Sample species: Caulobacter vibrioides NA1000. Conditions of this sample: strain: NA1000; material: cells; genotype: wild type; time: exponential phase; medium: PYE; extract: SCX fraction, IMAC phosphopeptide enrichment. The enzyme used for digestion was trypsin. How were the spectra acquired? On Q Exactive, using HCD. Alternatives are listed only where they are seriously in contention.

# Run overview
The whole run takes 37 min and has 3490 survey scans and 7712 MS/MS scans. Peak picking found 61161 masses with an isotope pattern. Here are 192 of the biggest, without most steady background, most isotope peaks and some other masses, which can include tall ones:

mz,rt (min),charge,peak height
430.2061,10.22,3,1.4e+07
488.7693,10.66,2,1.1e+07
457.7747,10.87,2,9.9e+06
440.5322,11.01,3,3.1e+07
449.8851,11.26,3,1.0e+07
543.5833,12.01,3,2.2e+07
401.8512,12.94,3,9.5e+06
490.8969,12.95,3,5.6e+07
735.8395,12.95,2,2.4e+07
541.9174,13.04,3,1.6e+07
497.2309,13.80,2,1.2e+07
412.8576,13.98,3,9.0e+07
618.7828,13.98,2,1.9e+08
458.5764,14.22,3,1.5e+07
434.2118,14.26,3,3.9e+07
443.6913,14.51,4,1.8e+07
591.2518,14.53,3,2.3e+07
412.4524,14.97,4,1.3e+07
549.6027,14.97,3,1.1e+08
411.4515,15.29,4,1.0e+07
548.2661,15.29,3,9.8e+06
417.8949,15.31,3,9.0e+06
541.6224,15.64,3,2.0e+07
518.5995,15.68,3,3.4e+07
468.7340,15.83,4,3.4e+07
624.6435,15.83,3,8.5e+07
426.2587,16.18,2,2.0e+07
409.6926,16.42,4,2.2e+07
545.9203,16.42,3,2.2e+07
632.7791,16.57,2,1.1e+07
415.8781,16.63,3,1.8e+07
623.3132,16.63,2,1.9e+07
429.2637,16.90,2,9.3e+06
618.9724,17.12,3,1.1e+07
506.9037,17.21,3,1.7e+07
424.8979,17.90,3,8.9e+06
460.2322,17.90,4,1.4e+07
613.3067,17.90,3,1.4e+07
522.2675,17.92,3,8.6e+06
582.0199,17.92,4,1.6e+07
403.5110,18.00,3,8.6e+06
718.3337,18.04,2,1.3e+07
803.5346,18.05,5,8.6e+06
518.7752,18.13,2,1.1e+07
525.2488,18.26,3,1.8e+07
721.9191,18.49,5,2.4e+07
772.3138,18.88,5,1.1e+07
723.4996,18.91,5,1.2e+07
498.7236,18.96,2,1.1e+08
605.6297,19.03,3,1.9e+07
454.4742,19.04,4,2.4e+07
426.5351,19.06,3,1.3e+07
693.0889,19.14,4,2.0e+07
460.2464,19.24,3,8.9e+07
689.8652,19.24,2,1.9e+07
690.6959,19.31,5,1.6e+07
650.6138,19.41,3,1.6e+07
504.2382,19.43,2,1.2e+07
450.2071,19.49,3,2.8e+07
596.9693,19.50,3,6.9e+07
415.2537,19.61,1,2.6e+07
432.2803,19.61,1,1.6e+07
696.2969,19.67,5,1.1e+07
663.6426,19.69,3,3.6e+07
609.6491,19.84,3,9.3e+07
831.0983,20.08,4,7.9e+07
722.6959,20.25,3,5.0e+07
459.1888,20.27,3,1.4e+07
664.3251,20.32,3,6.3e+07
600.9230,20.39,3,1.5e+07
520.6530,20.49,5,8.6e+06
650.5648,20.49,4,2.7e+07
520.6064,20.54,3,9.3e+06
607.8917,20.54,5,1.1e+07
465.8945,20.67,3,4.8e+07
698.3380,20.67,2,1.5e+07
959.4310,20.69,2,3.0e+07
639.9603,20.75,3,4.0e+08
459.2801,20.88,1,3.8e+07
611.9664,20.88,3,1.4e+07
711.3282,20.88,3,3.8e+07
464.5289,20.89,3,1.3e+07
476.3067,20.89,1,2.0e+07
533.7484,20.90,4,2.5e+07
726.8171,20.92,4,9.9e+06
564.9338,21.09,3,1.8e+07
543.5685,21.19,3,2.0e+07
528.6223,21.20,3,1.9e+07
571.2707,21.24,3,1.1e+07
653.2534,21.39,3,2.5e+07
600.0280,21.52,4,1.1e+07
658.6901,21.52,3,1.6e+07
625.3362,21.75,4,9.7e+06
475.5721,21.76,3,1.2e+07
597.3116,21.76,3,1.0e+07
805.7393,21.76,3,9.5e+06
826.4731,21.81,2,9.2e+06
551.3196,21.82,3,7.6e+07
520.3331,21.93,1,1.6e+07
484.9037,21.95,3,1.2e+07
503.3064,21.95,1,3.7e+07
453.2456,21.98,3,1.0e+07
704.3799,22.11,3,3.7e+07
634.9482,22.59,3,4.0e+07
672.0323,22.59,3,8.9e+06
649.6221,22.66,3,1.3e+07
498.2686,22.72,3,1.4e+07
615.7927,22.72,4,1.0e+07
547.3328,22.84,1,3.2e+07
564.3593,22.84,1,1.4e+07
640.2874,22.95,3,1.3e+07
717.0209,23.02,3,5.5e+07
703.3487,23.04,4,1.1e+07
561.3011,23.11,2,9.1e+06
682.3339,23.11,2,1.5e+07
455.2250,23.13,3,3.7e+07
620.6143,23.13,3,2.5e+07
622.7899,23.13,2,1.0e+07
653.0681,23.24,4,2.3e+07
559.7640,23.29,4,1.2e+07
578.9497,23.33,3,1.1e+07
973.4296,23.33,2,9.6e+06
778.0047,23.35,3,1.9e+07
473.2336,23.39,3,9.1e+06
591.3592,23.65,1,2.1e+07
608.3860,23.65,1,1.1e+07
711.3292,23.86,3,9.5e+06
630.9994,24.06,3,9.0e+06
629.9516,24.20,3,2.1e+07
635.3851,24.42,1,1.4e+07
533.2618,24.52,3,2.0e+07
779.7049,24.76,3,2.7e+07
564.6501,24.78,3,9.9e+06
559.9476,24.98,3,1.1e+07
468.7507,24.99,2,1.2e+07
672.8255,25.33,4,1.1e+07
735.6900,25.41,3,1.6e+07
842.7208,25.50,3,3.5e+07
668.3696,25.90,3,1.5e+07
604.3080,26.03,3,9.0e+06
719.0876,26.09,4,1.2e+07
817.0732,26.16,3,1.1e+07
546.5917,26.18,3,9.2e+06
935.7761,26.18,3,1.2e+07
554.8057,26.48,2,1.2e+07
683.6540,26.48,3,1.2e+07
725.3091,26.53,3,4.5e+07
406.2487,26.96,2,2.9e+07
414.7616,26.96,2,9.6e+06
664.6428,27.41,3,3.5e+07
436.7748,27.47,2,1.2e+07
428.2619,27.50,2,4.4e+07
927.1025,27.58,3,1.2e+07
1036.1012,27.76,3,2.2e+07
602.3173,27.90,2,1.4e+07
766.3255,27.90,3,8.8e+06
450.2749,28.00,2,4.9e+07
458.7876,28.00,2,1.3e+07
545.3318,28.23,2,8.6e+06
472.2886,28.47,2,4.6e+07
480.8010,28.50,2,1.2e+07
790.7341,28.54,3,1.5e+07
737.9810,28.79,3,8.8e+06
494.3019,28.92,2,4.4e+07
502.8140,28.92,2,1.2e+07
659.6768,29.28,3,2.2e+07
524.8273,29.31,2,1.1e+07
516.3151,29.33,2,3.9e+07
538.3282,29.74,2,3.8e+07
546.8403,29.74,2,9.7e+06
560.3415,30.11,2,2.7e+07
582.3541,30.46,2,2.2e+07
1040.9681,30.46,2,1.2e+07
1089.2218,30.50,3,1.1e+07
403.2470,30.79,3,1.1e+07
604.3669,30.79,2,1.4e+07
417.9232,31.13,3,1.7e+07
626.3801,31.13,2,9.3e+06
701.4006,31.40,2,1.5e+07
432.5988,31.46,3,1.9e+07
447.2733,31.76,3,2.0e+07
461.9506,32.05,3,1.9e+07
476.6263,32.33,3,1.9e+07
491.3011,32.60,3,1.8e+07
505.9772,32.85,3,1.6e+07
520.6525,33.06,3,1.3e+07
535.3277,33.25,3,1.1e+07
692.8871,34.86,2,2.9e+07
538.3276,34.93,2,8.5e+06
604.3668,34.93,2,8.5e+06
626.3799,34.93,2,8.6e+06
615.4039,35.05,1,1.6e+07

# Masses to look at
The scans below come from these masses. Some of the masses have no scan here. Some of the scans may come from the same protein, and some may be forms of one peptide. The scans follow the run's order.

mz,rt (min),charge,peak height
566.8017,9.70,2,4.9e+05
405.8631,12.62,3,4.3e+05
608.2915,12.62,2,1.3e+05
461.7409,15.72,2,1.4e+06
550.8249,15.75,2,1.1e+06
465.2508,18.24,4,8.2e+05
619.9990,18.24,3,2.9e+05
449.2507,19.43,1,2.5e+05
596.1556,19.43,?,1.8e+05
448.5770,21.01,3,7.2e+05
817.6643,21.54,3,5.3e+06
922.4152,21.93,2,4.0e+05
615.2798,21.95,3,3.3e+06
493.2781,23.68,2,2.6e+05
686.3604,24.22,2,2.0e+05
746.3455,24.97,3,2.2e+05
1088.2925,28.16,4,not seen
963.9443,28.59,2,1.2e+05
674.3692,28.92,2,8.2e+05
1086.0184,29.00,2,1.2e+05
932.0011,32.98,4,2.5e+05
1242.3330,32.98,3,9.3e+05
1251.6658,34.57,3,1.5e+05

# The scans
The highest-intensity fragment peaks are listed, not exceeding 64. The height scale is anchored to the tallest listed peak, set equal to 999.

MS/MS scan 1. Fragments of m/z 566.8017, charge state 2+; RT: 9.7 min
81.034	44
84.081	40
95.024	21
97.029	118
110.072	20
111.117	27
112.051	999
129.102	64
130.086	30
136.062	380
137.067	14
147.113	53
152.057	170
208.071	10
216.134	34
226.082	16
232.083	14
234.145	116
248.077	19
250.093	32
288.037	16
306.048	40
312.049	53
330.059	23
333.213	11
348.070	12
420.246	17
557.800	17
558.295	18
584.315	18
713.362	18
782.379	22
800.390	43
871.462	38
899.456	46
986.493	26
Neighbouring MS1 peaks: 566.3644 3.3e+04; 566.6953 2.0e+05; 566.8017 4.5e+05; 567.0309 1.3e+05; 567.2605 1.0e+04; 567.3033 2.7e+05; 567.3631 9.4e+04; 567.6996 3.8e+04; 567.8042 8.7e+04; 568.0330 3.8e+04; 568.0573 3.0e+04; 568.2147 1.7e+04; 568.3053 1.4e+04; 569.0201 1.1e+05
Peaks accounted for: 234.145 [y2], 129.102 [y1-H2O], 147.113 [y1], 899.456 [b8], 800.390 [b7], 84.081 [immonium K-NH3], 871.462 [a8], 216.134 [y2-H2O], 130.086 [y1-NH3], 986.493 [b9], 782.379 [b7-H2O], 584.315 [b5], 713.362 [b6], 557.800 [prec-H2O 2+], 420.246 [y4], 333.213 [y3]
Leading candidate: RIANEESVSK, probability 99%

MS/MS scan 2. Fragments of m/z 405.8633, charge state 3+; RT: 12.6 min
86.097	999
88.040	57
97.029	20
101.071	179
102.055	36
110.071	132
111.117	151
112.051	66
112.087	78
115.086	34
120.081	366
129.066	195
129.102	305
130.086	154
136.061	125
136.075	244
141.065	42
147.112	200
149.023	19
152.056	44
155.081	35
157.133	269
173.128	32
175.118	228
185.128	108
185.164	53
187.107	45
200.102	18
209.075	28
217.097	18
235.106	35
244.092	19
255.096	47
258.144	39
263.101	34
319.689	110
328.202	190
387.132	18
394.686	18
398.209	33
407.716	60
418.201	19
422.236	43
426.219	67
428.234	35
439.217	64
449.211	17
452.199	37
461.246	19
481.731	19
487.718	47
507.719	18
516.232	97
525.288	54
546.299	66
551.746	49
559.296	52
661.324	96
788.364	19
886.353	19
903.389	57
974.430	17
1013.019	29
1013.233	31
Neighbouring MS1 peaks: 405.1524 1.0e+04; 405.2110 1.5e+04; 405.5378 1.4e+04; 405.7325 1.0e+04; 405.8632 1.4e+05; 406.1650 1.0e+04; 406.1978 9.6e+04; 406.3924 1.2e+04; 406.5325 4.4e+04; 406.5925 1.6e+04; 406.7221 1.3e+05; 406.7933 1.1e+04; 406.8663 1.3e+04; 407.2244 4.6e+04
Peaks accounted for: 86.097 [immonium L/I], 120.081 [immonium F], 129.102 [y1-H2O], 157.133 [a2], 147.112 [y1], 129.066 [internal AG], 101.071 [immonium Q], 130.086 [y1-NH3], 110.071 [immonium H], 185.128 [b2], 516.232 [y9 2+], 903.389 [y7], 88.040 [immonium D], 559.296 [y4], 551.746 [y10 2+], 487.718 [y8 2+], 422.236 [y3], 258.144 [y2-NH3], 452.199 [y7 2+], 788.364 [y6], 244.092 [internal GAD], 394.686 [y6 2+], 507.719 [y9-NH3 2+], 200.102 [internal AGA], 974.430 [y8]
Leading candidate: LAGADNDHFQK, probability 99%

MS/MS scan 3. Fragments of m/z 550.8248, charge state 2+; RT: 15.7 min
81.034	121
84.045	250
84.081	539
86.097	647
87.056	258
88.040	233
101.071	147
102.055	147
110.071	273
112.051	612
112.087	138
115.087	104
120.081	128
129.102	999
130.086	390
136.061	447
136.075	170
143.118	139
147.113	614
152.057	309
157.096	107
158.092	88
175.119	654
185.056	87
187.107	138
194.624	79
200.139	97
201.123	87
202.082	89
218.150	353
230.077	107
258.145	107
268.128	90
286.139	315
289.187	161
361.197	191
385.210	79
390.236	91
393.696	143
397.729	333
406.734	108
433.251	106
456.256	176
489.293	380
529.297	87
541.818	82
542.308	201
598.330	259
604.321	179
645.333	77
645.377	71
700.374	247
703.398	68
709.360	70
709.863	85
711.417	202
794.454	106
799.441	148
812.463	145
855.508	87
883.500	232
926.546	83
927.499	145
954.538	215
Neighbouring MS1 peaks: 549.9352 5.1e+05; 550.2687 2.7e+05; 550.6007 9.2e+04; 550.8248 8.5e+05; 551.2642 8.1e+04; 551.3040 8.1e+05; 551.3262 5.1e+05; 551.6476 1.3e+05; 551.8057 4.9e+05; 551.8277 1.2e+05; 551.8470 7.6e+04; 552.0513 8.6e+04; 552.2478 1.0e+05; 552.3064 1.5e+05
Peaks accounted for: 129.102 [y1-H2O], 86.097 [immonium L/I], 147.113 [y1], 84.081 [immonium K-NH3], 130.086 [y1-NH3], 218.150 [y2], 397.729 [b8-H2O 2+], 598.330 [b6], 88.040 [immonium D], 883.500 [b9], 954.538 [b10], 711.417 [b7], 542.308 [prec-NH3 2+], 456.256 [b4], 289.187 [y3], 812.463 [b8], 112.087 [immonium R-NH3], 406.734 [b8 2+], 433.251 [b9-H2O 2+], 794.454 [b8-H2O], 200.139 [y2-H2O], 390.236 [y4], 855.508 [a9], 201.123 [y2-NH3], 926.546 [a10], 541.818 [prec-H2O 2+]
Leading candidate: RLADAALTAAK, probability 99%

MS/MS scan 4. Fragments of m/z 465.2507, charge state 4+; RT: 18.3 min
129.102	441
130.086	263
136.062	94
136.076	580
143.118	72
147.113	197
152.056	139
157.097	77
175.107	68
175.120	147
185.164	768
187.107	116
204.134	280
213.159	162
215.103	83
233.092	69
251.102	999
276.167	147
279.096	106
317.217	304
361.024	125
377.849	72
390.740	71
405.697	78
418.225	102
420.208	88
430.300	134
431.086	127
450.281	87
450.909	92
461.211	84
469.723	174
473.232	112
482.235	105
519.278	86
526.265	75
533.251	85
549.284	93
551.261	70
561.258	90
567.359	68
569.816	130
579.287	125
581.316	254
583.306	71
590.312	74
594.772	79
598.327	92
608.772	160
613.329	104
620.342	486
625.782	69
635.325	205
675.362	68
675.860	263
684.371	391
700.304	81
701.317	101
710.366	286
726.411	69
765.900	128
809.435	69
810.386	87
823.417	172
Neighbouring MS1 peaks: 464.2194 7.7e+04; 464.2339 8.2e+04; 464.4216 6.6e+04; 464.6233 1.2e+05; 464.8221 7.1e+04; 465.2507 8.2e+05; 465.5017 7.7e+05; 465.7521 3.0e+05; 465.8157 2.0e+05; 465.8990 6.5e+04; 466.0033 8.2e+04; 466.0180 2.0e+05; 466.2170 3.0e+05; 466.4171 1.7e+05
Peaks accounted for: 251.102 [internal DY-CO], 185.164 [a2], 136.076 [immonium Y], 620.342 [y11 2+], 129.102 [y1-H2O], 684.371 [y12 2+], 317.217 [y3], 204.134 [y2], 130.086 [y1-NH3], 675.860 [y12-NH3 2+], 147.113 [y1], 823.417 [y14 2+], 213.159 [b2], 430.300 [y4], 569.816 [y10 2+], 765.900 [y13 2+], 187.107 [y2-NH3], 279.096 [internal DY], 549.284 [y14 3+], 215.103 [internal VD], 675.362 [y12-H2O 2+], 567.359 [y5]
Leading candidate: LVDYQTTRDQAHILGK, probability 99%

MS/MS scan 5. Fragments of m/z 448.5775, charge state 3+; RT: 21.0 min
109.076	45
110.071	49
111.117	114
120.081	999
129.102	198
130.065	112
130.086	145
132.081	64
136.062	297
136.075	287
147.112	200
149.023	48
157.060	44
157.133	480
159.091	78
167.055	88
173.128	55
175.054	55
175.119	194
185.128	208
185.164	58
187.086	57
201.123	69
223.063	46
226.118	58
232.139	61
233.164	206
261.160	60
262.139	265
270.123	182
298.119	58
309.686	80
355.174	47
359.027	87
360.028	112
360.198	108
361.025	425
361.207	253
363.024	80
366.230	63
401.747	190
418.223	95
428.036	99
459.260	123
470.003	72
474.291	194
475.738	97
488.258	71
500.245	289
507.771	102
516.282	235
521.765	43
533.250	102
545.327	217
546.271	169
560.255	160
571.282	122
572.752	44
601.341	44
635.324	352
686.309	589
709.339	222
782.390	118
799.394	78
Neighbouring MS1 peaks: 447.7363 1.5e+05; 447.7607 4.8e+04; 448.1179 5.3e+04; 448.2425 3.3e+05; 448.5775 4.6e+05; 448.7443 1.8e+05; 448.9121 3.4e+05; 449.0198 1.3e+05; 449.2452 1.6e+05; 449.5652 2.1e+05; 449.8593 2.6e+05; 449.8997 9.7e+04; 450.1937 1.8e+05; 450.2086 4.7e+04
Peaks accounted for: 686.309 [b6], 500.245 [b4], 262.139 [y2], 361.207 [y3], 545.327 [y5], 147.112 [y1], 129.102 [y1-H2O], 474.291 [y4], 130.086 [y1-NH3], 571.282 [b5], 799.394 [b7]
Leading candidate: RLDDADLAIVDK, probability 99%

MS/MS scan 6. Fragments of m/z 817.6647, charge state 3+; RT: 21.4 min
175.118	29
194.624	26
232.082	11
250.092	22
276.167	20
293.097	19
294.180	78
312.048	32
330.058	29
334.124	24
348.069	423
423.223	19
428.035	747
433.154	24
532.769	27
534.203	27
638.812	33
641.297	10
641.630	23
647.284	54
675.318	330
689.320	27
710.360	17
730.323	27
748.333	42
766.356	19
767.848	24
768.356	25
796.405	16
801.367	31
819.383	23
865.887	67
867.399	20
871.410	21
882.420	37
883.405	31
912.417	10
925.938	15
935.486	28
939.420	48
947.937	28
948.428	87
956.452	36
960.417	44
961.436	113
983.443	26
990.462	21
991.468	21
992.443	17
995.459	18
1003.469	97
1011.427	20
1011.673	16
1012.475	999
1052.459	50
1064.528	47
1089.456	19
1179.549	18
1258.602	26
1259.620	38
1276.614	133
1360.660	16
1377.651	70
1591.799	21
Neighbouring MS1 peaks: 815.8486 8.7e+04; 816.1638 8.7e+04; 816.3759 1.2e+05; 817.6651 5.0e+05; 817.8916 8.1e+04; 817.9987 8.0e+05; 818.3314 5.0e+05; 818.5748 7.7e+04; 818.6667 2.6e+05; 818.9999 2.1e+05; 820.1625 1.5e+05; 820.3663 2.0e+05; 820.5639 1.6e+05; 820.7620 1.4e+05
Peaks accounted for: -
Leading candidate: none found

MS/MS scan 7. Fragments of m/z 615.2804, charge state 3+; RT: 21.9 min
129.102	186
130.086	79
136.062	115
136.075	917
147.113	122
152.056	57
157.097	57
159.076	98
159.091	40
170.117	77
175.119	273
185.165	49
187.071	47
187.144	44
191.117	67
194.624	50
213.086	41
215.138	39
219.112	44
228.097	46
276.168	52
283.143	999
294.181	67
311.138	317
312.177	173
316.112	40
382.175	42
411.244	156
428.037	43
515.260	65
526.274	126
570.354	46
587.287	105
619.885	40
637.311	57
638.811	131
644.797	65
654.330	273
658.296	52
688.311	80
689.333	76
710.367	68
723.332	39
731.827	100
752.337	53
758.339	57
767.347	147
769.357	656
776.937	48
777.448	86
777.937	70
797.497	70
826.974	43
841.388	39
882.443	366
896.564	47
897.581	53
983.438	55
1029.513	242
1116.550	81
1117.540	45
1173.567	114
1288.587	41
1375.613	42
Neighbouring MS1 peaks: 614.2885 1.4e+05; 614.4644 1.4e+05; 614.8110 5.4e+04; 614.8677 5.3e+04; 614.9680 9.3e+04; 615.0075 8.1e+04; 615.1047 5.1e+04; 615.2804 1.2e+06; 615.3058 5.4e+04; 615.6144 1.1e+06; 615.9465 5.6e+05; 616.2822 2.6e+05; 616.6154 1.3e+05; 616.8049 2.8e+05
Peaks accounted for: 283.143 [a2], 136.075 [immonium Y], 769.357 [y6], 882.443 [y7], 311.138 [b2], 654.330 [y5], 175.119 [y1], 1029.513 [y8], 312.177 [y2], 411.244 [y3], 767.347 [y14 2+], 526.274 [y4], 1173.567 [y10], 587.287 [y10 2+], 731.827 [y13 2+], 159.076 [internal AS], 1116.550 [y9], 688.311 [y12 2+], 191.117 [internal FA-CO], 644.797 [y11 2+], 515.260 [y8 2+], 758.339 [y14-H2O 2+], 637.311 [y5-NH3], 752.337 [y6-NH3], 219.112 [internal FA], 382.175 [b3], 1375.613 [y12], 1288.587 [y11]
Leading candidate: YFASSDGSFIDQDVHR, probability 99%

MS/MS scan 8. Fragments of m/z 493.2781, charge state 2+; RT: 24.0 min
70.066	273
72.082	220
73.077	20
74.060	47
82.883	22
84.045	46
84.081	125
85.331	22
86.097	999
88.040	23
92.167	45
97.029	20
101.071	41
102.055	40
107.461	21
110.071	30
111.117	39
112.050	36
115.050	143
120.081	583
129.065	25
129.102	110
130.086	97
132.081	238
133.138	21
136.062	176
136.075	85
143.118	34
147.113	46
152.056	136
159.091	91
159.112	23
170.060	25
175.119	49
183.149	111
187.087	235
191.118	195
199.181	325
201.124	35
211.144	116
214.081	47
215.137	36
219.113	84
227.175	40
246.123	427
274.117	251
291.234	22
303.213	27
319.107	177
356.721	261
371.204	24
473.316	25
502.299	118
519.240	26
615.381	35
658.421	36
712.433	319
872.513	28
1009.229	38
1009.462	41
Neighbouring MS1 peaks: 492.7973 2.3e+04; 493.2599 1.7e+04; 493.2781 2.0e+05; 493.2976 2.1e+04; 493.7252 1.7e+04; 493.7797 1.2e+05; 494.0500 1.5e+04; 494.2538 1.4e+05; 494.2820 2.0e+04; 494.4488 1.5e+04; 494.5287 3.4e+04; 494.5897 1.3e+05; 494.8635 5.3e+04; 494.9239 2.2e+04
Peaks accounted for: 86.097 [immonium L/I], 246.123 [a2], 199.181 [internal LI-CO], 712.433 [y7], 70.066 [immonium P], 356.721 [y7 2+], 274.117 [b2], 115.050 [internal GG], 84.081 [immonium K-NH3], 502.299 [y5], 211.144 [internal PL], 183.149 [internal PL-CO], 129.102 [y1-H2O], 130.086 [y1-NH3], 159.091 [immonium W], 84.045 [immonium Q-NH3], 147.113 [y1], 101.071 [immonium Q], 227.175 [internal LI], 615.381 [y6], 371.204 [y4-H2O]
Leading candidate: SWPLIQGGK, probability 98%

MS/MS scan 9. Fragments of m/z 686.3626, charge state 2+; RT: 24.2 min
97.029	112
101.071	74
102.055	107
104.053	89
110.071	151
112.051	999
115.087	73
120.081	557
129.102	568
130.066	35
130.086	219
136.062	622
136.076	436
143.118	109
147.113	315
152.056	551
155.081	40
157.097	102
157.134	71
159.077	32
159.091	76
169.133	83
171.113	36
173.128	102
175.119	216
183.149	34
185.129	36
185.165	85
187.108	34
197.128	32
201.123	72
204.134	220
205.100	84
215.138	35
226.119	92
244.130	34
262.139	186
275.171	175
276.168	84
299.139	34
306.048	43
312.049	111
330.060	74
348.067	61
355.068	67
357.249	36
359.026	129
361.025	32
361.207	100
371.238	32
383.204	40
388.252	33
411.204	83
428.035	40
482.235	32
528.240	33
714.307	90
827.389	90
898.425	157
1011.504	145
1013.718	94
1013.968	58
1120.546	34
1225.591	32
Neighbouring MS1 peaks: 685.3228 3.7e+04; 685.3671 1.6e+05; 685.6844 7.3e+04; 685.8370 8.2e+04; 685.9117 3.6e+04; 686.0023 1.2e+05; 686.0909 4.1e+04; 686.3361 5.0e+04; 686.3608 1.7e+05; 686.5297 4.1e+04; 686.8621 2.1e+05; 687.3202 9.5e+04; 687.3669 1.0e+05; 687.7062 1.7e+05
Compared with scan 5, this peptide measures about 28.00 Da heavier. Recurring here: that scan's y1, y2 and y3. Shifted by that mass: that scan's b4 to 528.240, b6 to 714.307, b7 to 827.389.
Peaks accounted for: 129.102 [y1-H2O], 147.113 [y1], 130.086 [y1-NH3], 262.139 [y2], 898.425 [b8], 1011.504 [b9], 361.207 [y3], 827.389 [b7], 714.307 [b6], 244.130 [y2-H2O], 528.240 [b4]
Leading candidate: (+27.99)-RLDDADLAIVDK, probability 60% / none of these, probability 40%

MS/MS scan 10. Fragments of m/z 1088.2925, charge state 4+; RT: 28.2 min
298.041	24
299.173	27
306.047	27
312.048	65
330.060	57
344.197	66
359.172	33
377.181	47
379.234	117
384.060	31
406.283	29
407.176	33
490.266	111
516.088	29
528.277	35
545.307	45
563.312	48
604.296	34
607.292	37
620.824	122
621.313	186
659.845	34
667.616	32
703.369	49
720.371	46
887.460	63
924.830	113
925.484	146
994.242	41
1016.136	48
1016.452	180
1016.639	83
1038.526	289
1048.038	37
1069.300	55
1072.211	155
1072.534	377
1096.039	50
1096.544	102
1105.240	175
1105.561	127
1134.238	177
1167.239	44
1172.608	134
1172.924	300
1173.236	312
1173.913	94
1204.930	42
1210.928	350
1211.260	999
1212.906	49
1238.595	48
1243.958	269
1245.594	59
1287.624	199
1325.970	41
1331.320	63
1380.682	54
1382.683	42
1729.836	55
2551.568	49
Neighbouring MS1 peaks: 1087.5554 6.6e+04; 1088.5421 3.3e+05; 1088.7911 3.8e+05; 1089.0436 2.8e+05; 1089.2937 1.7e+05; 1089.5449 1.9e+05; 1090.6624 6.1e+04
Peaks accounted for: 1211.260 [y34 3+ 13C], 1210.928 [y34 3+], 1038.526 [y29 3+], 1243.958 [y35 3+], 1287.624 [y36 3+], 621.313 [b5], 1134.238 [y32 3+], 1105.240 [y31 3+], 1072.211 [y30 3+], 1172.608 [y33 3+], 620.824 [y10 2+], 924.830 [y26 3+], 490.266 [b4], 1096.544 [y20 2+ 13C], 344.197 [b3-H2O], 1096.039 [y20 2+], 563.312 [y9 2+], 377.181 [internal TFQ], 720.371 [b6], 359.172 [internal QMV], 407.176 [internal FQM]
Leading candidate: LTFQMVDDSVTPEDIAAGRIPPGSEALPSDDRYQAAYVVR, probability 90%

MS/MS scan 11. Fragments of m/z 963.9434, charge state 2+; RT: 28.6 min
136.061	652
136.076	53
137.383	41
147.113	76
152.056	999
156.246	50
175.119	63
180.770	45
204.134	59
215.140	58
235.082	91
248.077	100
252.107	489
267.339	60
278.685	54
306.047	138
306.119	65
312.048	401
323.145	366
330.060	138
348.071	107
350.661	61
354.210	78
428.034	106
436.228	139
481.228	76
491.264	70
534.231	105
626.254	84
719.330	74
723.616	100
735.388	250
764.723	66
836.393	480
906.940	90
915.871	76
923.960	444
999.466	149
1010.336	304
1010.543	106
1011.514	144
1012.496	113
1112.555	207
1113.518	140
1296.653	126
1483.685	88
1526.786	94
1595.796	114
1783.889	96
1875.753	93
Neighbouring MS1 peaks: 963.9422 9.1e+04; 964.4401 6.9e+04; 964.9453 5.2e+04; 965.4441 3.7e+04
Peaks accounted for: 252.107 [b2], 836.393 [y8], 323.145 [b3], 735.388 [b7], 436.228 [b4], 534.231 [b5-NH3], 235.082 [b2-NH3], 906.940 [y16 2+], 626.254 [y6], 147.113 [y1], 306.119 [b3-NH3], 136.076 [immonium Y]
Leading candidate: NHAIDLALY(+79.97)PLGSCTMK, probability 90%

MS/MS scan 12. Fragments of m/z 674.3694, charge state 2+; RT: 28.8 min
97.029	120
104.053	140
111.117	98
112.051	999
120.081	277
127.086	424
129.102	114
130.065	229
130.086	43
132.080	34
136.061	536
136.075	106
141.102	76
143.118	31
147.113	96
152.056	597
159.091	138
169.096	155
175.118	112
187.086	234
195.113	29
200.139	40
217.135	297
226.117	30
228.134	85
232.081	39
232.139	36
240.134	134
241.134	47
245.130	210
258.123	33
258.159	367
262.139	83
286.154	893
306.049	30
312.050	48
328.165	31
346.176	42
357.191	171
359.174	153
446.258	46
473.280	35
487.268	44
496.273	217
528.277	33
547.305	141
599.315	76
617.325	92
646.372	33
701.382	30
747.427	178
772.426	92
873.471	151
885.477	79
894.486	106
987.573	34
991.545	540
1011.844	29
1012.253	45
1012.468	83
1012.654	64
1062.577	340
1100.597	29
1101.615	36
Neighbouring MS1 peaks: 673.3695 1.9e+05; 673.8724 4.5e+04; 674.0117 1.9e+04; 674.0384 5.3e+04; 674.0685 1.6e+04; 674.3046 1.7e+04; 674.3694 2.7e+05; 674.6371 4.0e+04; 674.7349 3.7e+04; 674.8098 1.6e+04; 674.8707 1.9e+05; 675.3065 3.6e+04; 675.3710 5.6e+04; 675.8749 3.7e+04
Peaks accounted for: 286.154 [b2], 991.545 [y9], 258.159 [a2], 1062.577 [y10], 120.081 [immonium F], 496.273 [y9 2+], 747.427 [y7], 357.191 [b3], 547.305 [y5], 159.091 [immonium W], 129.102 [y1-H2O], 894.486 [y8], 147.113 [y1], 617.325 [internal PFTVTA], 262.139 [y2], 446.258 [y4], 487.268 [y9-H2O 2+], 130.086 [y1-NH3], 346.176 [internal PFT], 646.372 [y6], 328.165 [internal PFT-H2O]
Leading candidate: VWAPFTVTAIDK, probability 99%

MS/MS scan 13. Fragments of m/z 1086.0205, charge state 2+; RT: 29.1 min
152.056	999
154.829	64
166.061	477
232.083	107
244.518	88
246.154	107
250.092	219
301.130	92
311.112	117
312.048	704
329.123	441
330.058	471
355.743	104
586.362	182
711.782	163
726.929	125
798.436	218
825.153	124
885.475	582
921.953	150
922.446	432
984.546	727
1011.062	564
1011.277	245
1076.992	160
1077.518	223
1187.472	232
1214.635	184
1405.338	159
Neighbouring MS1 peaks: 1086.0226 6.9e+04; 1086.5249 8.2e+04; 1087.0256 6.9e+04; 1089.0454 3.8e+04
Peaks accounted for: 984.546 [y10], 885.475 [y9], 166.061 [b1], 329.123 [b2], 1187.472 [b10], 1077.518 [prec-NH3 2+], 798.436 [y8], 1214.635 [y12], 586.362 [y6], 1076.992 [prec-H2O 2+], 921.953 [y18 2+], 311.112 [b2-H2O], 301.130 [a2]
Leading candidate: (+27.99)-HYPMGDDLMVVSPDVGGVVR, probability 40% / none of these, probability 60%

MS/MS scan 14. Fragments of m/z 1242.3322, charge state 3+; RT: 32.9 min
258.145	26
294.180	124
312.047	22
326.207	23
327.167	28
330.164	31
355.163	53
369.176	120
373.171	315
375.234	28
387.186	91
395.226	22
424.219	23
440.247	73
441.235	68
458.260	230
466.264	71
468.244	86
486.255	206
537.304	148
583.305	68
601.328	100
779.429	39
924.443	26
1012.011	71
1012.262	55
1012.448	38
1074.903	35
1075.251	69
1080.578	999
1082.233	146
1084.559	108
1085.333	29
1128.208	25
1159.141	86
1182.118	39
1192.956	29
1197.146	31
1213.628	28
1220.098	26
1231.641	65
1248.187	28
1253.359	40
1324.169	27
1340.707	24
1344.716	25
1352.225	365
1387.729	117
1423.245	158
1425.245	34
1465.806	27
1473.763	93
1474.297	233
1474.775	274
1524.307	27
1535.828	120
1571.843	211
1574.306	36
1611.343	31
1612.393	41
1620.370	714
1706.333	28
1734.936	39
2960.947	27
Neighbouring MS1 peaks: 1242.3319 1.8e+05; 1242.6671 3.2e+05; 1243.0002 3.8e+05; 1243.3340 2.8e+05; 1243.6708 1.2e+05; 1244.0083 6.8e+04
Peaks accounted for: 1620.370 [y32 2+], 1352.225 [y26 2+], 373.171 [b4], 458.260 [a5], 1571.843 [y31 2+], 486.255 [b5], 1423.245 [y28 2+], 537.304 [internal PPVTAA], 294.180 [internal PPV], 1535.828 [y15], 1387.729 [y27 2+], 1084.559 [y10], 601.328 [y5], 1473.763 [y29 2+], 387.186 [internal GLSE], 1159.141 [y22 2+], 468.244 [b5-H2O], 440.247 [internal PVTAA], 466.264 [internal PPVTA], 583.305 [b6], 355.163 [b4-H2O], 779.429 [b8], 330.164 [internal LSE], 1611.343 [b33 2+], 375.234 [y3], 327.167 [internal AAPS], 258.145 [b3], 395.226 [internal PPVT]
Leading candidate: TGVDLPPVTAAPSSDLNGLLRDAPIGLPGLSEPETVR, probability 90%

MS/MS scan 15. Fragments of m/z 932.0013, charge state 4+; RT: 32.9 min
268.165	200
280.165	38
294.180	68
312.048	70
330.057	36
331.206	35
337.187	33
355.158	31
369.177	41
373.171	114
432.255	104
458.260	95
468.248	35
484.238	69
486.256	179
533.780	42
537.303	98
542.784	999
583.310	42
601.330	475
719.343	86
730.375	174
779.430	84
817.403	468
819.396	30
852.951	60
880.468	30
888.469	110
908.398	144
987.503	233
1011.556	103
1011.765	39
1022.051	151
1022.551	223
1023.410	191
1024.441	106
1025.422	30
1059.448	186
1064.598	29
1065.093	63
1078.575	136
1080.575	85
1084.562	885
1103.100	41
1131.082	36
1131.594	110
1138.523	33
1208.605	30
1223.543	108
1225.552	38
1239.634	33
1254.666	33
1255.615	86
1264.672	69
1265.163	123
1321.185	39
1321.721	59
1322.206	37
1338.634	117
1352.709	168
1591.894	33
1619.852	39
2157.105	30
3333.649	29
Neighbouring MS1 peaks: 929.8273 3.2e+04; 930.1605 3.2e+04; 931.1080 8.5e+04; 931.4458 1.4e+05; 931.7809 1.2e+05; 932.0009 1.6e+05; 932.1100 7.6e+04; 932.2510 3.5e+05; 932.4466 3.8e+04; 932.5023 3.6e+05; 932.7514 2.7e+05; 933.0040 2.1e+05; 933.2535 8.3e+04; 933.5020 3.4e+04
Same neutral mass as scan 14, at another charge and at about the same time. The peaks in common include scan 14's b4, b5, b6, b8, y5 and y10.
Peaks accounted for: 542.784 [y10 2+], 1084.562 [y10], 601.330 [y5], 817.403 [y7], 987.503 [y9], 1022.551 [b11], 268.165 [internal PIG], 486.256 [b5], 730.375 [y6], 1265.163 [b26 2+ 13C], 373.171 [b4], 537.303 [internal PPVTAA], 458.260 [a5], 1080.575 [y32 3+], 779.430 [b8], 484.238 [internal PGLSE], 1264.672 [b26 2+], 294.180 [internal PPV], 533.780 [y10-H2O 2+], 583.310 [b6], 1131.082 [b23 2+], 468.248 [b5-H2O], 1254.666 [y12], 355.158 [b4-H2O], 880.468 [b9]
Leading candidate: TGVDLPPVTAAPSSDLNGLLRDAPIGLPGLSEPETVR, probability 90%

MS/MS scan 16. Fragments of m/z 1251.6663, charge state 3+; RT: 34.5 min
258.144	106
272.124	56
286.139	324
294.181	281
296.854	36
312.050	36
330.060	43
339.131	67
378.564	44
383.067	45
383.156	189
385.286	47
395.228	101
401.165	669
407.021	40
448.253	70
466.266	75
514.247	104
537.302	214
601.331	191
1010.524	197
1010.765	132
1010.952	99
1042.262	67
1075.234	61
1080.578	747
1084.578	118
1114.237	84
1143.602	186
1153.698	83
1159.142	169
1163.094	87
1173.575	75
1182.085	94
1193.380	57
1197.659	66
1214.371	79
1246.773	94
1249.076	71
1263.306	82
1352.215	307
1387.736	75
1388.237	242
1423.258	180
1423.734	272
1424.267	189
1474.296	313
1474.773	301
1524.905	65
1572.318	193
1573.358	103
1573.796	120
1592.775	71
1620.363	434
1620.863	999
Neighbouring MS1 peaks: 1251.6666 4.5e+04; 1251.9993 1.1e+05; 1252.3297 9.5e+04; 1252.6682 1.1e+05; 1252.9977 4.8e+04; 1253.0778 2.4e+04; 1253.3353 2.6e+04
Peaks accounted for: 1620.863 [y32 2+ 13C], 401.165 [b4], 1620.363 [y32 2+], 286.139 [b3], 1352.215 [y26 2+], 294.181 [internal PPV], 537.302 [internal PPVTAA], 601.331 [y5], 383.156 [b4-H2O], 1423.258 [y28 2+], 1159.142 [y22 2+], 1084.578 [y10], 258.144 [a3], 514.247 [b5], 395.228 [internal PPVT], 466.266 [internal PPVTA], 1387.736 [y27 2+], 1197.659 [y11], 272.124 [internal GVD]
Leading candidate: (+27.99)-TGVDLPPVTAAPSSDLNGLLRDAPIGLPGLSEPETVR, probability 30% / none of these, probability 70%

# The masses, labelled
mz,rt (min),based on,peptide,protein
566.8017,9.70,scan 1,RIANEESVSK,prs
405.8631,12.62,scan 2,LAGADNDHFQK,Octaprenyl diphosphate synthase (A0A0H3C986)
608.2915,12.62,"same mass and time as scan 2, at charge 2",LAGADNDHFQK,Octaprenyl diphosphate synthase (A0A0H3C986)
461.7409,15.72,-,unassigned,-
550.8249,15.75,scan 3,RLADAALTAAK,Zinc metalloprotease (A0A0H3CAA6)
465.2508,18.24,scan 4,LVDYQTTRDQAHILGK,Zinc metalloprotease (A0A0H3CAA6)
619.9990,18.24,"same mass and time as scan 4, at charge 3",LVDYQTTRDQAHILGK,Zinc metalloprotease (A0A0H3CAA6)
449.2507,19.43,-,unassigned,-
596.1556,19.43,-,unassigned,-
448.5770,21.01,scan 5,RLDDADLAIVDK,prs
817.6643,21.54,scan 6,unassigned,-
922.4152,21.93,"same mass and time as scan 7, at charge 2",YFASSDGSFIDQDVHR,Zinc metalloprotease (A0A0H3CAA6)
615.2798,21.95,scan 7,YFASSDGSFIDQDVHR,Zinc metalloprotease (A0A0H3CAA6)
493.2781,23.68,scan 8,SWPLIQGGK,Zinc metalloprotease (A0A0H3CAA6)
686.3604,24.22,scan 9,(+27.99)-RLDDADLAIVDK (uncertain),"prs, if the peptide is right"
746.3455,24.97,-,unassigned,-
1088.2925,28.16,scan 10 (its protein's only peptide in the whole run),LTFQMVDDSVTPEDIAAGRIPPGSEALPSDDRYQAAYVVR,secD (rests on one peptide)
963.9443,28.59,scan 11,NHAIDLALY(+79.97)PLGSCTMK,gcvPB
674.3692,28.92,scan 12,VWAPFTVTAIDK,Zinc metalloprotease (A0A0H3CAA6)
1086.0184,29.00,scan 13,(+27.99)-HYPMGDDLMVVSPDVGGVVR (only a guess),"prs, if the peptide is right"
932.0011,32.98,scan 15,TGVDLPPVTAAPSSDLNGLLRDAPIGLPGLSEPETVR,gcvPB
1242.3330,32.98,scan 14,TGVDLPPVTAAPSSDLNGLLRDAPIGLPGLSEPETVR,gcvPB
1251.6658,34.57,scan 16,(+27.99)-TGVDLPPVTAAPSSDLNGLLRDAPIGLPGLSEPETVR (only a guess),"gcvPB, if the peptide is right"

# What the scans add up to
- Scans 1 and 5: 2 peptides of Ribose-phosphate pyrophosphokinase (prs, B8GZV1). These scans cover residues 181-192 and 300-309 of its 312 residues. Scans 9 and 13 may belong here too.
- Scans 3, 4, 7, 8 and 12: 5 peptides of Zinc metalloprotease (CCNA_02914, A0A0H3CAA6). These scans cover residues 42-52, 194-221 and 372-396 of its 543 residues.
- Scans 11, 14 and 15: 2 peptides of Probable glycine dehydrogenase (decarboxylating) subunit 2 (gcvPB, Q9A354). These scans cover residues 45-81 and 90-106 of its 524 residues. Scan 16 may belong here too.